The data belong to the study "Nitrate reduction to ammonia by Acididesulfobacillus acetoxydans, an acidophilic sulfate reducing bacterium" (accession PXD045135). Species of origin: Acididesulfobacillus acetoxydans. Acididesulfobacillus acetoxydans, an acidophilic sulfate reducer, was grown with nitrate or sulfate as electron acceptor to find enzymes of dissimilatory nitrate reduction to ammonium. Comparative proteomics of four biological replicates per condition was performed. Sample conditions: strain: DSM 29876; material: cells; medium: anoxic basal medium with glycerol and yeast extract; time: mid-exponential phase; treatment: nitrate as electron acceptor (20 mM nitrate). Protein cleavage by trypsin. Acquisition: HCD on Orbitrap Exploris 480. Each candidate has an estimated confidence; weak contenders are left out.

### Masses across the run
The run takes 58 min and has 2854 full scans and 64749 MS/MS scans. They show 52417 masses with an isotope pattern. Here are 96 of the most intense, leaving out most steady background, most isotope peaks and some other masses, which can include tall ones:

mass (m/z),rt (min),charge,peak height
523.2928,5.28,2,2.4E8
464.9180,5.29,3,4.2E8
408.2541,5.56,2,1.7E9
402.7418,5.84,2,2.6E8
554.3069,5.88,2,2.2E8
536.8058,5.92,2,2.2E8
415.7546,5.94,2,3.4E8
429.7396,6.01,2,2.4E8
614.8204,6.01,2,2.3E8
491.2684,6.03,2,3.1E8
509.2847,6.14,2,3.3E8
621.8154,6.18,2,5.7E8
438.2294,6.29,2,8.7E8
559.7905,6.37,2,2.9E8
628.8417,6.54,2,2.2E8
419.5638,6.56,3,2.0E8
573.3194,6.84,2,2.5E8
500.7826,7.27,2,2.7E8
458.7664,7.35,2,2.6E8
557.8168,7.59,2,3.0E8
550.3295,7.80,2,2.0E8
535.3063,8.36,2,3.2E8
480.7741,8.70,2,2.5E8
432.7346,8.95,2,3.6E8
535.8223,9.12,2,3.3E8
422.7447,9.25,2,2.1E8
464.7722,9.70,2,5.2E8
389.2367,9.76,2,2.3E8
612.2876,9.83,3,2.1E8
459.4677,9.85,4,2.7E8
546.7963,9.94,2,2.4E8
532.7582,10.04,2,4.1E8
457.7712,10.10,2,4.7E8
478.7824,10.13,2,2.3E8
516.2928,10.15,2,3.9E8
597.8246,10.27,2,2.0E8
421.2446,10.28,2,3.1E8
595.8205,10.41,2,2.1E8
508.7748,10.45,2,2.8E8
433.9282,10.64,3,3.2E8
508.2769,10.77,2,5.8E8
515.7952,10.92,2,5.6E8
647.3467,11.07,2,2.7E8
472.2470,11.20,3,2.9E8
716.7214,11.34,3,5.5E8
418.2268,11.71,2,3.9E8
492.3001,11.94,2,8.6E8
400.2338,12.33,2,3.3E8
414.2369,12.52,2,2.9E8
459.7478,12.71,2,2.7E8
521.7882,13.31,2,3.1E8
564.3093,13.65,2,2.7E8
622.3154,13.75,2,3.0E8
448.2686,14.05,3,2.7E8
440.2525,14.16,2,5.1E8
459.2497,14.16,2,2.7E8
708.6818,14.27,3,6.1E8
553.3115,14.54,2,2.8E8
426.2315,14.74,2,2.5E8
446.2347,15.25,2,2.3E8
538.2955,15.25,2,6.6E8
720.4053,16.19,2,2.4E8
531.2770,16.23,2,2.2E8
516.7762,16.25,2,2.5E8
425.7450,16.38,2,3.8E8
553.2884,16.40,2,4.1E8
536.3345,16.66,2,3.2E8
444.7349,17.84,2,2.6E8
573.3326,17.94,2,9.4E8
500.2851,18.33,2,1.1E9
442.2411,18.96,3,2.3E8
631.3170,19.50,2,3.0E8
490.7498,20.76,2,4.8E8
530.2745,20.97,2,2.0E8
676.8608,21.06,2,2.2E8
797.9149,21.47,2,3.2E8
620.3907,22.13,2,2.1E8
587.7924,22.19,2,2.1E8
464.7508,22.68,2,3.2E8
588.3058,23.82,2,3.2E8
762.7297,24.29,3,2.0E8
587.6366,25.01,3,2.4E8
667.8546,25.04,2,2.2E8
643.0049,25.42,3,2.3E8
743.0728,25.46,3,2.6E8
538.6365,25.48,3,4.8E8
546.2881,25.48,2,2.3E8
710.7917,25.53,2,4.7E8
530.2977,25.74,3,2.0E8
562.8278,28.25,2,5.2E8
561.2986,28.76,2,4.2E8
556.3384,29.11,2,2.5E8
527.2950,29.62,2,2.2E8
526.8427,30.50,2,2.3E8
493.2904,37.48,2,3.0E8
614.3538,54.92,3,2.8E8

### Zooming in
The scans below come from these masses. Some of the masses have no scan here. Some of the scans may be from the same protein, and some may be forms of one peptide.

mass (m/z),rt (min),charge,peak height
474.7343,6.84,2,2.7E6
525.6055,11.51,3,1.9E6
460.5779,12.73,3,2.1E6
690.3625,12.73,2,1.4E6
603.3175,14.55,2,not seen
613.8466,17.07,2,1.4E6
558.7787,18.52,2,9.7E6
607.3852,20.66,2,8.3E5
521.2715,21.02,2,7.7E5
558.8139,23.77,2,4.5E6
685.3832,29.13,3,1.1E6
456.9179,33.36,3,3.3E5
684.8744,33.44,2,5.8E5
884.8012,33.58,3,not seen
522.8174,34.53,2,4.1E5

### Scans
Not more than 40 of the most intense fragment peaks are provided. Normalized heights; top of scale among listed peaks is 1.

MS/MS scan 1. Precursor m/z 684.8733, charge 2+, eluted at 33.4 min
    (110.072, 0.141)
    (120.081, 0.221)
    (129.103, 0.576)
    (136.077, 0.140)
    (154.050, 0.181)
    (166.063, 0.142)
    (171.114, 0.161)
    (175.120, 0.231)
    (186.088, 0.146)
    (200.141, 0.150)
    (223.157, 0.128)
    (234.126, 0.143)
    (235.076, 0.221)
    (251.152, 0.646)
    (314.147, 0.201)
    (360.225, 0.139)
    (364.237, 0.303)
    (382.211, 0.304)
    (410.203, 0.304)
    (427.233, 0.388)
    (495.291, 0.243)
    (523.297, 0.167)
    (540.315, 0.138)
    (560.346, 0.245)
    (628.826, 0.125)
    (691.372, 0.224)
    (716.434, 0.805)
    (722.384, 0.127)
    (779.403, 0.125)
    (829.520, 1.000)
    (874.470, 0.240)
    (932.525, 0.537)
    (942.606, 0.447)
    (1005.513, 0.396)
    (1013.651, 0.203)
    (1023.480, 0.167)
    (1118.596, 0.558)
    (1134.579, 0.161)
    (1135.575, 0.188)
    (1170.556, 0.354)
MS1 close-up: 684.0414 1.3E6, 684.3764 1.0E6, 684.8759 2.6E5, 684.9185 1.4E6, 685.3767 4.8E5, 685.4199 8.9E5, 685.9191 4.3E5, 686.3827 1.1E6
Ranking:
1. LHLMGMPILGMR (0.90)
From: Capsular polysaccharide biosynthesis protein CapD (DEACI_0264, A0A8S0W1N8)
Annotated peaks:
    (110.072, 0.141) <imm H>
    (120.081, 0.221) <?>
    (129.103, 0.576) <?>
    (136.077, 0.140) <?>
    (154.050, 0.181) <?>
    (166.063, 0.142) <?>
    (171.114, 0.161) <?>
    (175.120, 0.231) <y1>
    (186.088, 0.146) <?>
    (200.141, 0.150) <?>
    (223.157, 0.128) <a2>
    (234.126, 0.143) <?>
    (235.076, 0.221) <?>
    (251.152, 0.646) <b2>
    (314.147, 0.201) <?>
    (360.225, 0.139) <?>
    (364.237, 0.303) <b3>
    (382.211, 0.304) <?>
    (410.203, 0.304) <?>
    (427.233, 0.388) <?>
    (495.291, 0.243) <?>
    (523.297, 0.167) <b10-H2O^2+>
    (540.315, 0.138) <?>
    (560.346, 0.245) <?>
    (628.826, 0.125) <?>
    (691.372, 0.224) <?>
    (716.434, 0.805) <?>
    (722.384, 0.127) <?>
    (779.403, 0.125) <?>
    (829.520, 1.000) <?>
    (874.470, 0.240) <y8>
    (932.525, 0.537) <?>
    (942.606, 0.447) <?>
    (1005.513, 0.396) <y9>
    (1013.651, 0.203) <?>
    (1023.480, 0.167) <?>
    (1118.596, 0.558) <y10>
    (1134.579, 0.161) <?>
    (1135.575, 0.188) <?>
    (1170.556, 0.354) <?>
Probably co-isolated: LGANAILGVSLAAAK (2+), giving b2 = 171.114; y4 = 360.225; b5 = 427.233; b6 = 540.315; y6 = 560.346; y8 = 716.434; y9 = 829.520; y10 = 942.606

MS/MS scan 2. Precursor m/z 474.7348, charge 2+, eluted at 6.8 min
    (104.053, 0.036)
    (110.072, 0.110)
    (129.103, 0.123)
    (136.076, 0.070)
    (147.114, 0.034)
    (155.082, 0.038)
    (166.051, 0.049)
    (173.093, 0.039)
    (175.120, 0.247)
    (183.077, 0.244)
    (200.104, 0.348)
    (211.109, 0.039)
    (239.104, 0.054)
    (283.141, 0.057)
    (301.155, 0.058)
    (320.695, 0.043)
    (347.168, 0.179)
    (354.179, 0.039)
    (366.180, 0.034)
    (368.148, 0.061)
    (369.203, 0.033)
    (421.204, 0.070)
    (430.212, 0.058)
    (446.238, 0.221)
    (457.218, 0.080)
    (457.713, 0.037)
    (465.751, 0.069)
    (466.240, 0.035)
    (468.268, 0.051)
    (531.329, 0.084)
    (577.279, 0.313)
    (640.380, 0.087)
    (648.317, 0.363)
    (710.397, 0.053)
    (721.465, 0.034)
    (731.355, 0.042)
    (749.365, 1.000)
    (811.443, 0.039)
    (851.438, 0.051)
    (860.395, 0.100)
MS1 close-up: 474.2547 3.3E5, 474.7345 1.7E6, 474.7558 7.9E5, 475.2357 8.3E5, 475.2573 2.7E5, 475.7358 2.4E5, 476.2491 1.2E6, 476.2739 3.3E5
Ranking:
1. AQTAMVGDR (0.99)
From: 5'-nucleotidase (DEACI_2595, A0A8S0XY23)
Annotated peaks:
    (104.053, 0.036) <imm M>
    (110.072, 0.110) <?>
    (129.103, 0.123) <?>
    (136.076, 0.070) <?>
    (147.114, 0.034) <?>
    (155.082, 0.038) <internal TA-H2O>
    (166.051, 0.049) <?>
    (173.093, 0.039) <internal TA>
    (175.120, 0.247) <y1>
    (183.077, 0.244) <b2-NH3>
    (200.104, 0.348) <b2>
    (211.109, 0.039) <?>
    (239.104, 0.054) <?>
    (283.141, 0.057) <b3-H2O>
    (301.155, 0.058) <b3>
    (320.695, 0.043) <?>
    (347.168, 0.179) <y3>
    (354.179, 0.039) <b4-H2O>
    (366.180, 0.034) <y7-H2O^2+>
    (368.148, 0.061) <?>
    (369.203, 0.033) <?>
    (421.204, 0.070) <?>
    (430.212, 0.058) <y8-H2O^2+>
    (446.238, 0.221) <y4>
    (457.218, 0.080) <?>
    (457.713, 0.037) <?>
    (465.751, 0.069) <?>
    (466.240, 0.035) <?>
    (468.268, 0.051) <?>
    (531.329, 0.084) <?>
    (577.279, 0.313) <y5>
    (640.380, 0.087) <?>
    (648.317, 0.363) <y6>
    (710.397, 0.053) <?>
    (721.465, 0.034) <?>
    (731.355, 0.042) <y7-H2O>
    (749.365, 1.000) <y7>
    (811.443, 0.039) <?>
    (851.438, 0.051) <?>
    (860.395, 0.100) <y8-NH3>

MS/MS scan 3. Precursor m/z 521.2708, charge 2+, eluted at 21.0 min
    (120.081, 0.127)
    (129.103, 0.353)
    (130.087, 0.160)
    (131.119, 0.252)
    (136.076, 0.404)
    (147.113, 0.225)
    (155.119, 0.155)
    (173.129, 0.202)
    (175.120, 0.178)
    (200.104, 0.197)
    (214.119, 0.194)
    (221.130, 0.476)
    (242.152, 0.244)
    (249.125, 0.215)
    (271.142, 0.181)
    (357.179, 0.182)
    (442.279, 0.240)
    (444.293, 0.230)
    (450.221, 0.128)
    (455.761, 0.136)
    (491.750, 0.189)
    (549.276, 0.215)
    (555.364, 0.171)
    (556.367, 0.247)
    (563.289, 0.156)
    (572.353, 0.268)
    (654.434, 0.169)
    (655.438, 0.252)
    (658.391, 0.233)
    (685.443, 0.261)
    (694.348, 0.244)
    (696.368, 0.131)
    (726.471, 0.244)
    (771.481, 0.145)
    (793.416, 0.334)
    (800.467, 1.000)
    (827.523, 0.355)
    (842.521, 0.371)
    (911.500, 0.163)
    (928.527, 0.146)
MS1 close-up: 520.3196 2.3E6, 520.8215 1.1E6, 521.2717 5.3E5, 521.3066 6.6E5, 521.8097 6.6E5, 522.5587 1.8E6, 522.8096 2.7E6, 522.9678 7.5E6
Ranking:
1. TFVMISTDK (0.98)
From: Capsular polysaccharide biosynthesis protein CapD (DEACI_0264, A0A8S0W1N8)
Annotated peaks:
    (120.081, 0.127) <imm F>
    (129.103, 0.353) <y1-H2O>
    (130.087, 0.160) <y1-NH3>
    (131.119, 0.252) <?>
    (136.076, 0.404) <?>
    (147.113, 0.225) <y1>
    (155.119, 0.155) <?>
    (173.129, 0.202) <?>
    (175.120, 0.178) <?>
    (200.104, 0.197) <?>
    (214.119, 0.194) <?>
    (221.130, 0.476) <a2>
    (242.152, 0.244) <?>
    (249.125, 0.215) <b2>
    (271.142, 0.181) <?>
    (357.179, 0.182) <?>
    (442.279, 0.240) <?>
    (444.293, 0.230) <?>
    (450.221, 0.128) <y4>
    (455.761, 0.136) <?>
    (491.750, 0.189) <?>
    (549.276, 0.215) <?>
    (555.364, 0.171) <?>
    (556.367, 0.247) <?>
    (563.289, 0.156) <?>
    (572.353, 0.268) <?>
    (654.434, 0.169) <?>
    (655.438, 0.252) <?>
    (658.391, 0.233) <?>
    (685.443, 0.261) <?>
    (694.348, 0.244) <y6>
    (696.368, 0.131) <?>
    (726.471, 0.244) <?>
    (771.481, 0.145) <?>
    (793.416, 0.334) <y7>
    (800.467, 1.000) <?>
    (827.523, 0.355) <?>
    (842.521, 0.371) <?>
    (911.500, 0.163) <?>
    (928.527, 0.146) <?>

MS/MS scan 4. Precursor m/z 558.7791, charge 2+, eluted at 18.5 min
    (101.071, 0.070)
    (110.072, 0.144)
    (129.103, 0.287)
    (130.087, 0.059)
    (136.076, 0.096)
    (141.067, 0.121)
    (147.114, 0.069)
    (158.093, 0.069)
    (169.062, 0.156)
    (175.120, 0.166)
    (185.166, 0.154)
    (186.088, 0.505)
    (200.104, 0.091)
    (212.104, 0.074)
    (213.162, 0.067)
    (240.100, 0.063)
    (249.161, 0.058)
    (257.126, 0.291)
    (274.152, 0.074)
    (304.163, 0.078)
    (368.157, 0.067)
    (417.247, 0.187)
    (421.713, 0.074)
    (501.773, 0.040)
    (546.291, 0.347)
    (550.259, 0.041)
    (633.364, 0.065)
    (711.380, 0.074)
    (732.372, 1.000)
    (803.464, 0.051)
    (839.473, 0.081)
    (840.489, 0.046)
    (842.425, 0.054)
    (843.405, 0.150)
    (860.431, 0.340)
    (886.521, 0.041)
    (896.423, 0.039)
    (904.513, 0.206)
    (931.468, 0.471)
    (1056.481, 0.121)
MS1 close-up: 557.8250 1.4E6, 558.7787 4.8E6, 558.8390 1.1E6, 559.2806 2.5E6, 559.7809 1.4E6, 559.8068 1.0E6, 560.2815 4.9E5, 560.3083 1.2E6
Ranking:
1. ANAQWELER (0.99)
From: Mechanosensitive ion channel (DEACI_0421, A0A8S0VVM3)
Annotated peaks:
    (101.071, 0.070) <imm Q>
    (110.072, 0.144) <?>
    (129.103, 0.287) <?>
    (130.087, 0.059) <?>
    (136.076, 0.096) <?>
    (141.067, 0.121) <?>
    (147.114, 0.069) <?>
    (158.093, 0.069) <a2>
    (169.062, 0.156) <b2-NH3>
    (175.120, 0.166) <y1>
    (185.166, 0.154) <?>
    (186.088, 0.505) <b2>
    (200.104, 0.091) <internal AQ>
    (212.104, 0.074) <?>
    (213.162, 0.067) <?>
    (240.100, 0.063) <b3-NH3>
    (249.161, 0.058) <?>
    (257.126, 0.291) <b3>
    (274.152, 0.074) <?>
    (304.163, 0.078) <y2>
    (368.157, 0.067) <b4-NH3>
    (417.247, 0.187) <y3>
    (421.713, 0.074) <y6-H2O^2+>
    (501.773, 0.040) <?>
    (546.291, 0.347) <y4>
    (550.259, 0.041) <precursor-NH3^2+>
    (633.364, 0.065) <?>
    (711.380, 0.074) <?>
    (732.372, 1.000) <y5>
    (803.464, 0.051) <?>
    (839.473, 0.081) <?>
    (840.489, 0.046) <?>
    (842.425, 0.054) <y6-H2O>
    (843.405, 0.150) <y6-NH3>
    (860.431, 0.340) <y6>
    (886.521, 0.041) <?>
    (896.423, 0.039) <?>
    (904.513, 0.206) <?>
    (931.468, 0.471) <y7>
    (1056.481, 0.121) <?>

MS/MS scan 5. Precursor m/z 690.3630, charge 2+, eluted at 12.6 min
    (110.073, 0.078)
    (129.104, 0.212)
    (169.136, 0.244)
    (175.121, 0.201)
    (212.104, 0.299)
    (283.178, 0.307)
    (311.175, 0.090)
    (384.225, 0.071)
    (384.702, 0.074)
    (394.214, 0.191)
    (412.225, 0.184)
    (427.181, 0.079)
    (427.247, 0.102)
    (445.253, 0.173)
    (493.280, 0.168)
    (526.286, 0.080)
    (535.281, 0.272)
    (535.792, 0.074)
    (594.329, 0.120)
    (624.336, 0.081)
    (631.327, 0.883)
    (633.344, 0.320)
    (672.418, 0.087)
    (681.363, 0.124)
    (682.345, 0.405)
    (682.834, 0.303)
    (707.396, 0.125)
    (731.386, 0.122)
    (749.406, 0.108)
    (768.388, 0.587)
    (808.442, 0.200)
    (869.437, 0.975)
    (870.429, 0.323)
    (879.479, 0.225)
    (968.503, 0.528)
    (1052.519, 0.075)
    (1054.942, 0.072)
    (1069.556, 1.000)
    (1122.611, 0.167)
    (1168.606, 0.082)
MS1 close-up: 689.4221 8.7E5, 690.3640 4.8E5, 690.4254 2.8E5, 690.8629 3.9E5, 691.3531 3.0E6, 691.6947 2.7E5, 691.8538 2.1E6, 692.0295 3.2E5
Ranking:
1. GGPVTVTHPEMVR (0.99)
From: Capsular polysaccharide biosynthesis protein CapD (DEACI_0264, A0A8S0W1N8)
Annotated peaks:
    (110.073, 0.078) <imm H>
    (129.104, 0.212) <?>
    (169.136, 0.244) <?>
    (175.121, 0.201) <y1>
    (212.104, 0.299) <b3>
    (283.178, 0.307) <a4>
    (311.175, 0.090) <b4>
    (384.225, 0.071) <a5>
    (384.702, 0.074) <y6^2+>
    (394.214, 0.191) <b5-H2O>
    (412.225, 0.184) <b5>
    (427.181, 0.079) <?>
    (427.247, 0.102) <?>
    (445.253, 0.173) <?>
    (493.280, 0.168) <b6-H2O>
    (526.286, 0.080) <?>
    (535.281, 0.272) <y9^2+>
    (535.792, 0.074) <?>
    (594.329, 0.120) <b7-H2O>
    (624.336, 0.081) <y11-H2O^2+>
    (631.327, 0.883) <y5>
    (633.344, 0.320) <y11^2+>
    (672.418, 0.087) <?>
    (681.363, 0.124) <precursor-H2O^2+>
    (682.345, 0.405) <?>
    (682.834, 0.303) <?>
    (707.396, 0.125) <?>
    (731.386, 0.122) <b8-H2O>
    (749.406, 0.108) <b8>
    (768.388, 0.587) <y6>
    (808.442, 0.200) <?>
    (869.437, 0.975) <y7>
    (870.429, 0.323) <?>
    (879.479, 0.225) <?>
    (968.503, 0.528) <y8>
    (1052.519, 0.075) <y9-NH3>
    (1054.942, 0.072) <?>
    (1069.556, 1.000) <y9>
    (1122.611, 0.167) <?>
    (1168.606, 0.082) <y10>

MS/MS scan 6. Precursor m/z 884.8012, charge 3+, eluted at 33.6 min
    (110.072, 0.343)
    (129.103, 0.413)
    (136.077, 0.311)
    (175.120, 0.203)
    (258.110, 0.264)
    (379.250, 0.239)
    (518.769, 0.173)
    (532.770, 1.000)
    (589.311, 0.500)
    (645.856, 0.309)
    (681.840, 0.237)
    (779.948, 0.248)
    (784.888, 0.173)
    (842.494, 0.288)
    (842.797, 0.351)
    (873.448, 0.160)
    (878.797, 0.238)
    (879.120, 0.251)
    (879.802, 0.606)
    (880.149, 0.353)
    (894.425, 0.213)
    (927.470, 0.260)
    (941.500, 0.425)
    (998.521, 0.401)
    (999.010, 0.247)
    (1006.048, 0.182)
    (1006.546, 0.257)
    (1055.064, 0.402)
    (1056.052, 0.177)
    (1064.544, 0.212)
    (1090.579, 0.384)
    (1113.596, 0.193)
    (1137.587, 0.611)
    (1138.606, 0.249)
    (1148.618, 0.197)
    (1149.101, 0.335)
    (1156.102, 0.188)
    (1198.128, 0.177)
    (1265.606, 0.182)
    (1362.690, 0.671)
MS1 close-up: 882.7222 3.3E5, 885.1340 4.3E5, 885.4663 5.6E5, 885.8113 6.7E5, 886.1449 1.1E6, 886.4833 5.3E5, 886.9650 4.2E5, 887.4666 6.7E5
Ranking:
1. LRDWGGELHILPNGSISGVTNFNR (0.90)
From: Mechanosensitive ion channel (DEACI_0421, A0A8S0VVM3)
Annotated peaks:
    (110.072, 0.343) <imm H>
    (129.103, 0.413) <?>
    (136.077, 0.311) <?>
    (175.120, 0.203) <y1>
    (258.110, 0.264) <?>
    (379.250, 0.239) <?>
    (518.769, 0.173) <?>
    (532.770, 1.000) <b9^2+>
    (589.311, 0.500) <b10^2+>
    (645.856, 0.309) <b11^2+>
    (681.840, 0.237) <y13^2+>
    (779.948, 0.248) <?>
    (784.888, 0.173) <?>
    (842.494, 0.288) <?>
    (842.797, 0.351) <?>
    (873.448, 0.160) <?>
    (878.797, 0.238) <precursor-H2O^3+>
    (879.120, 0.251) <precursor-NH3^3+>
    (879.802, 0.606) <?>
    (880.149, 0.353) <?>
    (894.425, 0.213) <y8>
    (927.470, 0.260) <b8>
    (941.500, 0.425) <?>
    (998.521, 0.401) <?>
    (999.010, 0.247) <?>
    (1006.048, 0.182) <?>
    (1006.546, 0.257) <?>
    (1055.064, 0.402) <?>
    (1056.052, 0.177) <?>
    (1064.544, 0.212) <b9>
    (1090.579, 0.384) <?>
    (1113.596, 0.193) <?>
    (1137.587, 0.611) <?>
    (1138.606, 0.249) <?>
    (1148.618, 0.197) <?>
    (1149.101, 0.335) <?>
    (1156.102, 0.188) <?>
    (1198.128, 0.177) <?>
    (1265.606, 0.182) <y12>
    (1362.690, 0.671) <y13>

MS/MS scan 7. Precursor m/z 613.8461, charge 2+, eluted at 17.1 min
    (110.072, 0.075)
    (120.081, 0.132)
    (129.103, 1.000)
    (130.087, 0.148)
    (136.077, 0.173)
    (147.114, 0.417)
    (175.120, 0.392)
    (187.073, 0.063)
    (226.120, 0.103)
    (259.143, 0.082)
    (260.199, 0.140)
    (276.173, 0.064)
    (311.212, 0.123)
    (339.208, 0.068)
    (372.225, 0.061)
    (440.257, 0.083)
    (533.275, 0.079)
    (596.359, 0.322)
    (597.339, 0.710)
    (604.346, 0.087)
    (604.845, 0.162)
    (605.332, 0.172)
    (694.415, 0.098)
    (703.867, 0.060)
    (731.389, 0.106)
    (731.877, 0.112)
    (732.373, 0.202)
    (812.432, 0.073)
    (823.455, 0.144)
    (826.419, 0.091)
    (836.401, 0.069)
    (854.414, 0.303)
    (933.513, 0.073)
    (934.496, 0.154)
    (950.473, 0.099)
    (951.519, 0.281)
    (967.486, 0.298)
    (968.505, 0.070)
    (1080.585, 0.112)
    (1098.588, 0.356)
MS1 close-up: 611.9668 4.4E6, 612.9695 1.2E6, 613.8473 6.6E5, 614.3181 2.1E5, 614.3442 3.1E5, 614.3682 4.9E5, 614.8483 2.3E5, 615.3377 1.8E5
Ranking:
1. KFQEGTYLIK (0.99)
From: Plasmid pRiA4b ORF-3 protein (DEACI_1634, A0A8S0W806)
Annotated peaks:
    (110.072, 0.075) <?>
    (120.081, 0.132) <imm F>
    (129.103, 1.000) <y1-H2O>
    (130.087, 0.148) <y1-NH3>
    (136.077, 0.173) <imm Y>
    (147.114, 0.417) <y1>
    (175.120, 0.392) <?>
    (187.073, 0.063) <internal EG>
    (226.120, 0.103) <?>
    (259.143, 0.082) <b2-NH3>
    (260.199, 0.140) <y2>
    (276.173, 0.064) <b2>
    (311.212, 0.123) <?>
    (339.208, 0.068) <?>
    (372.225, 0.061) <?>
    (440.257, 0.083) <?>
    (533.275, 0.079) <b4>
    (596.359, 0.322) <?>
    (597.339, 0.710) <?>
    (604.346, 0.087) <?>
    (604.845, 0.162) <precursor-H2O^2+>
    (605.332, 0.172) <precursor-NH3^2+>
    (694.415, 0.098) <y6>
    (703.867, 0.060) <?>
    (731.389, 0.106) <?>
    (731.877, 0.112) <?>
    (732.373, 0.202) <?>
    (812.432, 0.073) <?>
    (823.455, 0.144) <y7>
    (826.419, 0.091) <a7>
    (836.401, 0.069) <b7-H2O>
    (854.414, 0.303) <b7>
    (933.513, 0.073) <y8-H2O>
    (934.496, 0.154) <y8-NH3>
    (950.473, 0.099) <b8-NH3>
    (951.519, 0.281) <y8>
    (967.486, 0.298) <b8>
    (968.505, 0.070) <?>
    (1080.585, 0.112) <b9>
    (1098.588, 0.356) <y9>

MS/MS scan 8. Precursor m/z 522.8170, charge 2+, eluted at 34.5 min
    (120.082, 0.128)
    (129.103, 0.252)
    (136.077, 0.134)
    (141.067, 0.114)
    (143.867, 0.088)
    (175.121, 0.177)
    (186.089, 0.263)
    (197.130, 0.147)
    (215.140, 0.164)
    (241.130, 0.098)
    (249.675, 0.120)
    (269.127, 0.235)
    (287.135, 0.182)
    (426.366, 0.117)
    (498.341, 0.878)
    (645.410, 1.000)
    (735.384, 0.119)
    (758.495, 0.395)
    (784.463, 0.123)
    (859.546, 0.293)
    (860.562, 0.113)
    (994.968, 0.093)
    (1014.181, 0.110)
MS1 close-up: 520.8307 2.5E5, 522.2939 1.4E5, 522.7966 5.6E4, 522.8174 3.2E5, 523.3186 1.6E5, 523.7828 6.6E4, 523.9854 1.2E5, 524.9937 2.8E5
Ranking:
1. ANTLFPLLR (0.99)
From: Mechanosensitive ion channel (DEACI_0421, A0A8S0VVM3)
Annotated peaks:
    (120.082, 0.128) <imm F>
    (129.103, 0.252) <?>
    (136.077, 0.134) <?>
    (141.067, 0.114) <?>
    (143.867, 0.088) <?>
    (175.121, 0.177) <y1>
    (186.089, 0.263) <b2>
    (197.130, 0.147) <internal TL-H2O>
    (215.140, 0.164) <internal TL>
    (241.130, 0.098) <?>
    (249.675, 0.120) <y4^2+>
    (269.127, 0.235) <b3-H2O>
    (287.135, 0.182) <b3>
    (426.366, 0.117) <?>
    (498.341, 0.878) <y4>
    (645.410, 1.000) <y5>
    (735.384, 0.119) <?>
    (758.495, 0.395) <y6>
    (784.463, 0.123) <?>
    (859.546, 0.293) <y7>
    (860.562, 0.113) <?>
    (994.968, 0.093) <?>
    (1014.181, 0.110) <?>

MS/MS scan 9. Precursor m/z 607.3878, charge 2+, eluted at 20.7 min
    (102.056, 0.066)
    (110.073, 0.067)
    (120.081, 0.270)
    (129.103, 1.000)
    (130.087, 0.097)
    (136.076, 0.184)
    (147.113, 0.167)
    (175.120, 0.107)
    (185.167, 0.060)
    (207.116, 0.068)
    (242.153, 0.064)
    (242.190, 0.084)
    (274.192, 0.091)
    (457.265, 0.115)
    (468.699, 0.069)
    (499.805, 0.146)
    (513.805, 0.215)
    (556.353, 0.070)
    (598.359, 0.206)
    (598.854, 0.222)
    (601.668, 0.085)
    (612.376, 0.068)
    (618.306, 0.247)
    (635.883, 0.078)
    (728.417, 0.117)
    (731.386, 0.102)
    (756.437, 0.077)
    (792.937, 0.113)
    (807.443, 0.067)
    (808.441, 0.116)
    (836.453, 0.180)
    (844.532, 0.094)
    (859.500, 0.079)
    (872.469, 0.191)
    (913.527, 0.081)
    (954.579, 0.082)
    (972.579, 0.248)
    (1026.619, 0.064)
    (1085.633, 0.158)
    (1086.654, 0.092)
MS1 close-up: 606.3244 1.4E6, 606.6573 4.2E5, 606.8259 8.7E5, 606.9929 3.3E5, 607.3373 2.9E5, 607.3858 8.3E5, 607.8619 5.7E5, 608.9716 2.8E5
Ranking:
1. KLQELIQTIK (0.90)
From: Capsular polysaccharide biosynthesis protein CapD (DEACI_0264, A0A8S0W1N8)
Annotated peaks:
    (102.056, 0.066) <imm E>
    (110.073, 0.067) <?>
    (120.081, 0.270) <?>
    (129.103, 1.000) <y1-H2O>
    (130.087, 0.097) <y1-NH3>
    (136.076, 0.184) <?>
    (147.113, 0.167) <y1>
    (175.120, 0.107) <?>
    (185.167, 0.060) <?>
    (207.116, 0.068) <?>
    (242.153, 0.064) <?>
    (242.190, 0.084) <b2>
    (274.192, 0.091) <?>
    (457.265, 0.115) <?>
    (468.699, 0.069) <?>
    (499.805, 0.146) <?>
    (513.805, 0.215) <?>
    (556.353, 0.070) <?>
    (598.359, 0.206) <?>
    (598.854, 0.222) <?>
    (601.668, 0.085) <?>
    (612.376, 0.068) <b5>
    (618.306, 0.247) <?>
    (635.883, 0.078) <?>
    (728.417, 0.117) <?>
    (731.386, 0.102) <?>
    (756.437, 0.077) <?>
    (792.937, 0.113) <?>
    (807.443, 0.067) <?>
    (808.441, 0.116) <?>
    (836.453, 0.180) <?>
    (844.532, 0.094) <y7>
    (859.500, 0.079) <?>
    (872.469, 0.191) <?>
    (913.527, 0.081) <?>
    (954.579, 0.082) <b8>
    (972.579, 0.248) <y8>
    (1026.619, 0.064) <?>
    (1085.633, 0.158) <?>
    (1086.654, 0.092) <?>

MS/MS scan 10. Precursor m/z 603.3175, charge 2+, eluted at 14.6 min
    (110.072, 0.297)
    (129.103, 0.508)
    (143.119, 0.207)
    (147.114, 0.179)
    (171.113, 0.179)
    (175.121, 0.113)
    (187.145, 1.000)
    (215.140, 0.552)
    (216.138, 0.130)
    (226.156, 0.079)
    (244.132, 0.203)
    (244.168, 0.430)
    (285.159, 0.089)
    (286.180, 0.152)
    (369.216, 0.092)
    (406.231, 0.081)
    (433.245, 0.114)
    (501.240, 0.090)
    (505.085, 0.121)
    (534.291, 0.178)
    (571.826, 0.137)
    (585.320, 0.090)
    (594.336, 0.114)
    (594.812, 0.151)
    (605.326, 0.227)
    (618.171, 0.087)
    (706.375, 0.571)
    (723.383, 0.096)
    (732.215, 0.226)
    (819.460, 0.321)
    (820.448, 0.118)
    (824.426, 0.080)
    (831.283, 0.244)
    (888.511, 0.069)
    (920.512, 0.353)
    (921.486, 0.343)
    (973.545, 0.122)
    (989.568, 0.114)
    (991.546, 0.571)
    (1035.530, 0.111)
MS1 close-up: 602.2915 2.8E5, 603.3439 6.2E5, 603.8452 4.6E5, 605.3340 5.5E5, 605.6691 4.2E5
Ranking:
1. AVNPTSVMGTTK (0.99)
From: Capsular polysaccharide biosynthesis protein CapD (DEACI_0264, A0A8S0W1N8)
Annotated peaks:
    (110.072, 0.297) <?>
    (129.103, 0.508) <y1-H2O>
    (143.119, 0.207) <a2>
    (147.114, 0.179) <y1>
    (171.113, 0.179) <b2>
    (175.121, 0.113) <?>
    (187.145, 1.000) <?>
    (215.140, 0.552) <?>
    (216.138, 0.130) <?>
    (226.156, 0.079) <?>
    (244.132, 0.203) <?>
    (244.168, 0.430) <?>
    (285.159, 0.089) <b3>
    (286.180, 0.152) <?>
    (369.216, 0.092) <?>
    (406.231, 0.081) <y4>
    (433.245, 0.114) <?>
    (501.240, 0.090) <?>
    (505.085, 0.121) <?>
    (534.291, 0.178) <?>
    (571.826, 0.137) <?>
    (585.320, 0.090) <?>
    (594.336, 0.114) <?>
    (594.812, 0.151) <precursor-NH3^2+>
    (605.326, 0.227) <?>
    (618.171, 0.087) <?>
    (706.375, 0.571) <?>
    (723.383, 0.096) <y7>
    (732.215, 0.226) <?>
    (819.460, 0.321) <?>
    (820.448, 0.118) <?>
    (824.426, 0.080) <y8>
    (831.283, 0.244) <?>
    (888.511, 0.069) <?>
    (920.512, 0.353) <?>
    (921.486, 0.343) <y9>
    (973.545, 0.122) <?>
    (989.568, 0.114) <?>
    (991.546, 0.571) <?>
    (1035.530, 0.111) <y10>
Probably co-isolated: TLATLTATGQTK (2+), giving b2 = 215.140; b3 = 286.180; y4 = 433.245; y5 = 534.291; y9 = 920.512; y10 = 991.546

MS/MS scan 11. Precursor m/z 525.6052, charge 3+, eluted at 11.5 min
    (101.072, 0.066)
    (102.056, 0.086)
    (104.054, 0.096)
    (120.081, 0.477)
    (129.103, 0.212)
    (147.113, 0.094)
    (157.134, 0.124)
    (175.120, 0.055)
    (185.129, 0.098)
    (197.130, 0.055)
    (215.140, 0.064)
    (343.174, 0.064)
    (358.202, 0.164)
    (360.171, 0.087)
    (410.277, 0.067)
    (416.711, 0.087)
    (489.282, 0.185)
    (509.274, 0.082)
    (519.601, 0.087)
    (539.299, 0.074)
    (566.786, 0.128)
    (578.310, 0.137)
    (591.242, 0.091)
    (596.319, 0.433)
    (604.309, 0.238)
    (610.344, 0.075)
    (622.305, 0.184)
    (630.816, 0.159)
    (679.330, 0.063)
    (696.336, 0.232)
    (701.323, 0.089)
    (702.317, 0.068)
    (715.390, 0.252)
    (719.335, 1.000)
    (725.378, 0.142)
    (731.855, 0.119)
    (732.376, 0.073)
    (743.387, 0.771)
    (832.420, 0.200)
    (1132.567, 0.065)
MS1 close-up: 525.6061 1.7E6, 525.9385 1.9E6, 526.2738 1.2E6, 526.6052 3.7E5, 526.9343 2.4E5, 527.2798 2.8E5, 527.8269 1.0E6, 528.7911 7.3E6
Ranking:
1. EGRPVGFIDDDRAK (0.99)
From: Capsular polysaccharide biosynthesis protein CapD (DEACI_0264, A0A8S0W1N8)
Annotated peaks:
    (101.072, 0.066) <?>
    (102.056, 0.086) <a1>
    (104.054, 0.096) <?>
    (120.081, 0.477) <imm F>
    (129.103, 0.212) <y1-H2O>
    (147.113, 0.094) <y1>
    (157.134, 0.124) <?>
    (175.120, 0.055) <?>
    (185.129, 0.098) <?>
    (197.130, 0.055) <internal PV>
    (215.140, 0.064) <?>
    (343.174, 0.064) <b3>
    (358.202, 0.164) <?>
    (360.171, 0.087) <y6^2+>
    (410.277, 0.067) <?>
    (416.711, 0.087) <y7^2+>
    (489.282, 0.185) <y4>
    (509.274, 0.082) <?>
    (519.601, 0.087) <precursor-H2O^3+>
    (539.299, 0.074) <b5>
    (566.786, 0.128) <?>
    (578.310, 0.137) <b6-H2O>
    (591.242, 0.091) <?>
    (596.319, 0.433) <b6>
    (604.309, 0.238) <y5>
    (610.344, 0.075) <?>
    (622.305, 0.184) <?>
    (630.816, 0.159) <?>
    (679.330, 0.063) <b12^2+>
    (696.336, 0.232) <?>
    (701.323, 0.089) <y6-H2O>
    (702.317, 0.068) <?>
    (715.390, 0.252) <a7>
    (719.335, 1.000) <y6>
    (725.378, 0.142) <b7-H2O>
    (731.855, 0.119) <?>
    (732.376, 0.073) <?>
    (743.387, 0.771) <b7>
    (832.420, 0.200) <y7>
    (1132.567, 0.065) <?>

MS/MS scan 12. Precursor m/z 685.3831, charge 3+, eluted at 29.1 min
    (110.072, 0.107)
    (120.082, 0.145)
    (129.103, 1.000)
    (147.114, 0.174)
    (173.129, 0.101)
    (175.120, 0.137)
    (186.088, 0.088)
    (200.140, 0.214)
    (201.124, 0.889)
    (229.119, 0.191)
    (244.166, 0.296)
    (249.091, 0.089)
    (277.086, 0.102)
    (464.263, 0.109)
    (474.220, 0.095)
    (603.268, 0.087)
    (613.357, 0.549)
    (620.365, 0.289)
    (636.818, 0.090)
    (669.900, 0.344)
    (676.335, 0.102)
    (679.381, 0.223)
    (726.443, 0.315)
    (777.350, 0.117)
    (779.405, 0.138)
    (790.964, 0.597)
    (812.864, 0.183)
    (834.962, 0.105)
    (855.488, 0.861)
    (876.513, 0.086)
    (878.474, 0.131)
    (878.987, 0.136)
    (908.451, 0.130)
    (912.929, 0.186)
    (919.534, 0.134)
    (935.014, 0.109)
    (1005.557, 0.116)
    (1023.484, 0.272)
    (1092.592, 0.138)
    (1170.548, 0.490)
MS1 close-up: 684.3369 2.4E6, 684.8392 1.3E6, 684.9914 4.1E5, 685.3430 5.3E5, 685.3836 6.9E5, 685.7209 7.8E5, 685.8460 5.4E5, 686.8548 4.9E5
Ranking:
1. TDKEELVGEALRGLPLSAR (0.90)
From: 5'-nucleotidase (DEACI_2595, A0A8S0XY23)
Annotated peaks:
    (110.072, 0.107) <?>
    (120.082, 0.145) <?>
    (129.103, 1.000) <?>
    (147.114, 0.174) <?>
    (173.129, 0.101) <?>
    (175.120, 0.137) <y1>
    (186.088, 0.088) <?>
    (200.140, 0.214) <?>
    (201.124, 0.889) <?>
    (229.119, 0.191) <?>
    (244.166, 0.296) <?>
    (249.091, 0.089) <?>
    (277.086, 0.102) <?>
    (464.263, 0.109) <?>
    (474.220, 0.095) <b4>
    (603.268, 0.087) <b5>
    (613.357, 0.549) <y17^3+>
    (620.365, 0.289) <y12^2+>
    (636.818, 0.090) <?>
    (669.900, 0.344) <y13^2+>
    (676.335, 0.102) <?>
    (679.381, 0.223) <precursor-H2O^3+>
    (726.443, 0.315) <y14^2+>
    (777.350, 0.117) <?>
    (779.405, 0.138) <?>
    (790.964, 0.597) <y15^2+>
    (812.864, 0.183) <?>
    (834.962, 0.105) <?>
    (855.488, 0.861) <y16^2+>
    (876.513, 0.086) <?>
    (878.474, 0.131) <?>
    (878.987, 0.136) <?>
    (908.451, 0.130) <?>
    (912.929, 0.186) <?>
    (919.534, 0.134) <y17^2+>
    (935.014, 0.109) <?>
    (1005.557, 0.116) <?>
    (1023.484, 0.272) <?>
    (1092.592, 0.138) <?>
    (1170.548, 0.490) <?>
Probably co-isolated: AKFDETVDAAFR (2+), giving b2 = 200.140; y4 = 464.263; y7 = 779.405; y8 = 908.451; y9 = 1023.484; y10 = 1170.548

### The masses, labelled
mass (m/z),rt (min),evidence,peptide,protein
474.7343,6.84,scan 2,AQTAMVGDR,5'-nucleotidase (A0A8S0XY23)
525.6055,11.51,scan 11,EGRPVGFIDDDRAK,Capsular polysaccharide biosynthesis protein CapD (A0A8S0W1N8)
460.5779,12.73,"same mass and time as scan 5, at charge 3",GGPVTVTHPEMVR,Capsular polysaccharide biosynthesis protein CapD (A0A8S0W1N8)
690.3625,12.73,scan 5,GGPVTVTHPEMVR,Capsular polysaccharide biosynthesis protein CapD (A0A8S0W1N8)
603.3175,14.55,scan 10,AVNPTSVMGTTK,Capsular polysaccharide biosynthesis protein CapD (A0A8S0W1N8)
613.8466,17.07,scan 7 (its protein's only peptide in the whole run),KFQEGTYLIK,Plasmid pRiA4b ORF-3 protein (A0A8S0W806) (rests on one peptide)
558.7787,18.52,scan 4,ANAQWELER,Mechanosensitive ion channel (A0A8S0VVM3)
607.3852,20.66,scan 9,KLQELIQTIK,Capsular polysaccharide biosynthesis protein CapD (A0A8S0W1N8)
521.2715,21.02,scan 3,TFVMISTDK,Capsular polysaccharide biosynthesis protein CapD (A0A8S0W1N8)
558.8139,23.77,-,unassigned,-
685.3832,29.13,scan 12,TDKEELVGEALRGLPLSAR,5'-nucleotidase (A0A8S0XY23)
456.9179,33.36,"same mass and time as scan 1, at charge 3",LHLMGMPILGMR,Capsular polysaccharide biosynthesis protein CapD (A0A8S0W1N8)
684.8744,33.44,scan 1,LHLMGMPILGMR,Capsular polysaccharide biosynthesis protein CapD (A0A8S0W1N8)
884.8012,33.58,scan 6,LRDWGGELHILPNGSISGVTNFNR,Mechanosensitive ion channel (A0A8S0VVM3)
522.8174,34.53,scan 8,ANTLFPLLR,Mechanosensitive ion channel (A0A8S0VVM3)

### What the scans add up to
- Scans 1, 3, 5, 9, 10 and 11: 6 peptides of Capsular polysaccharide biosynthesis protein CapD (DEACI_0264, A0A8S0W1N8). These scans cover residues 166-179, 182-193, 400-420, 464-476 and 574-583 of its 623 residues.
- Scans 2 and 12: 2 peptides of 5'-nucleotidase (DEACI_2595, A0A8S0XY23). These scans cover residues 142-169 of its 216 residues.
- Scans 4, 6 and 8: 3 peptides of Mechanosensitive ion channel (DEACI_0421, A0A8S0VVM3). These scans cover residues 71-79, 165-188 and 254-262 of its 295 residues.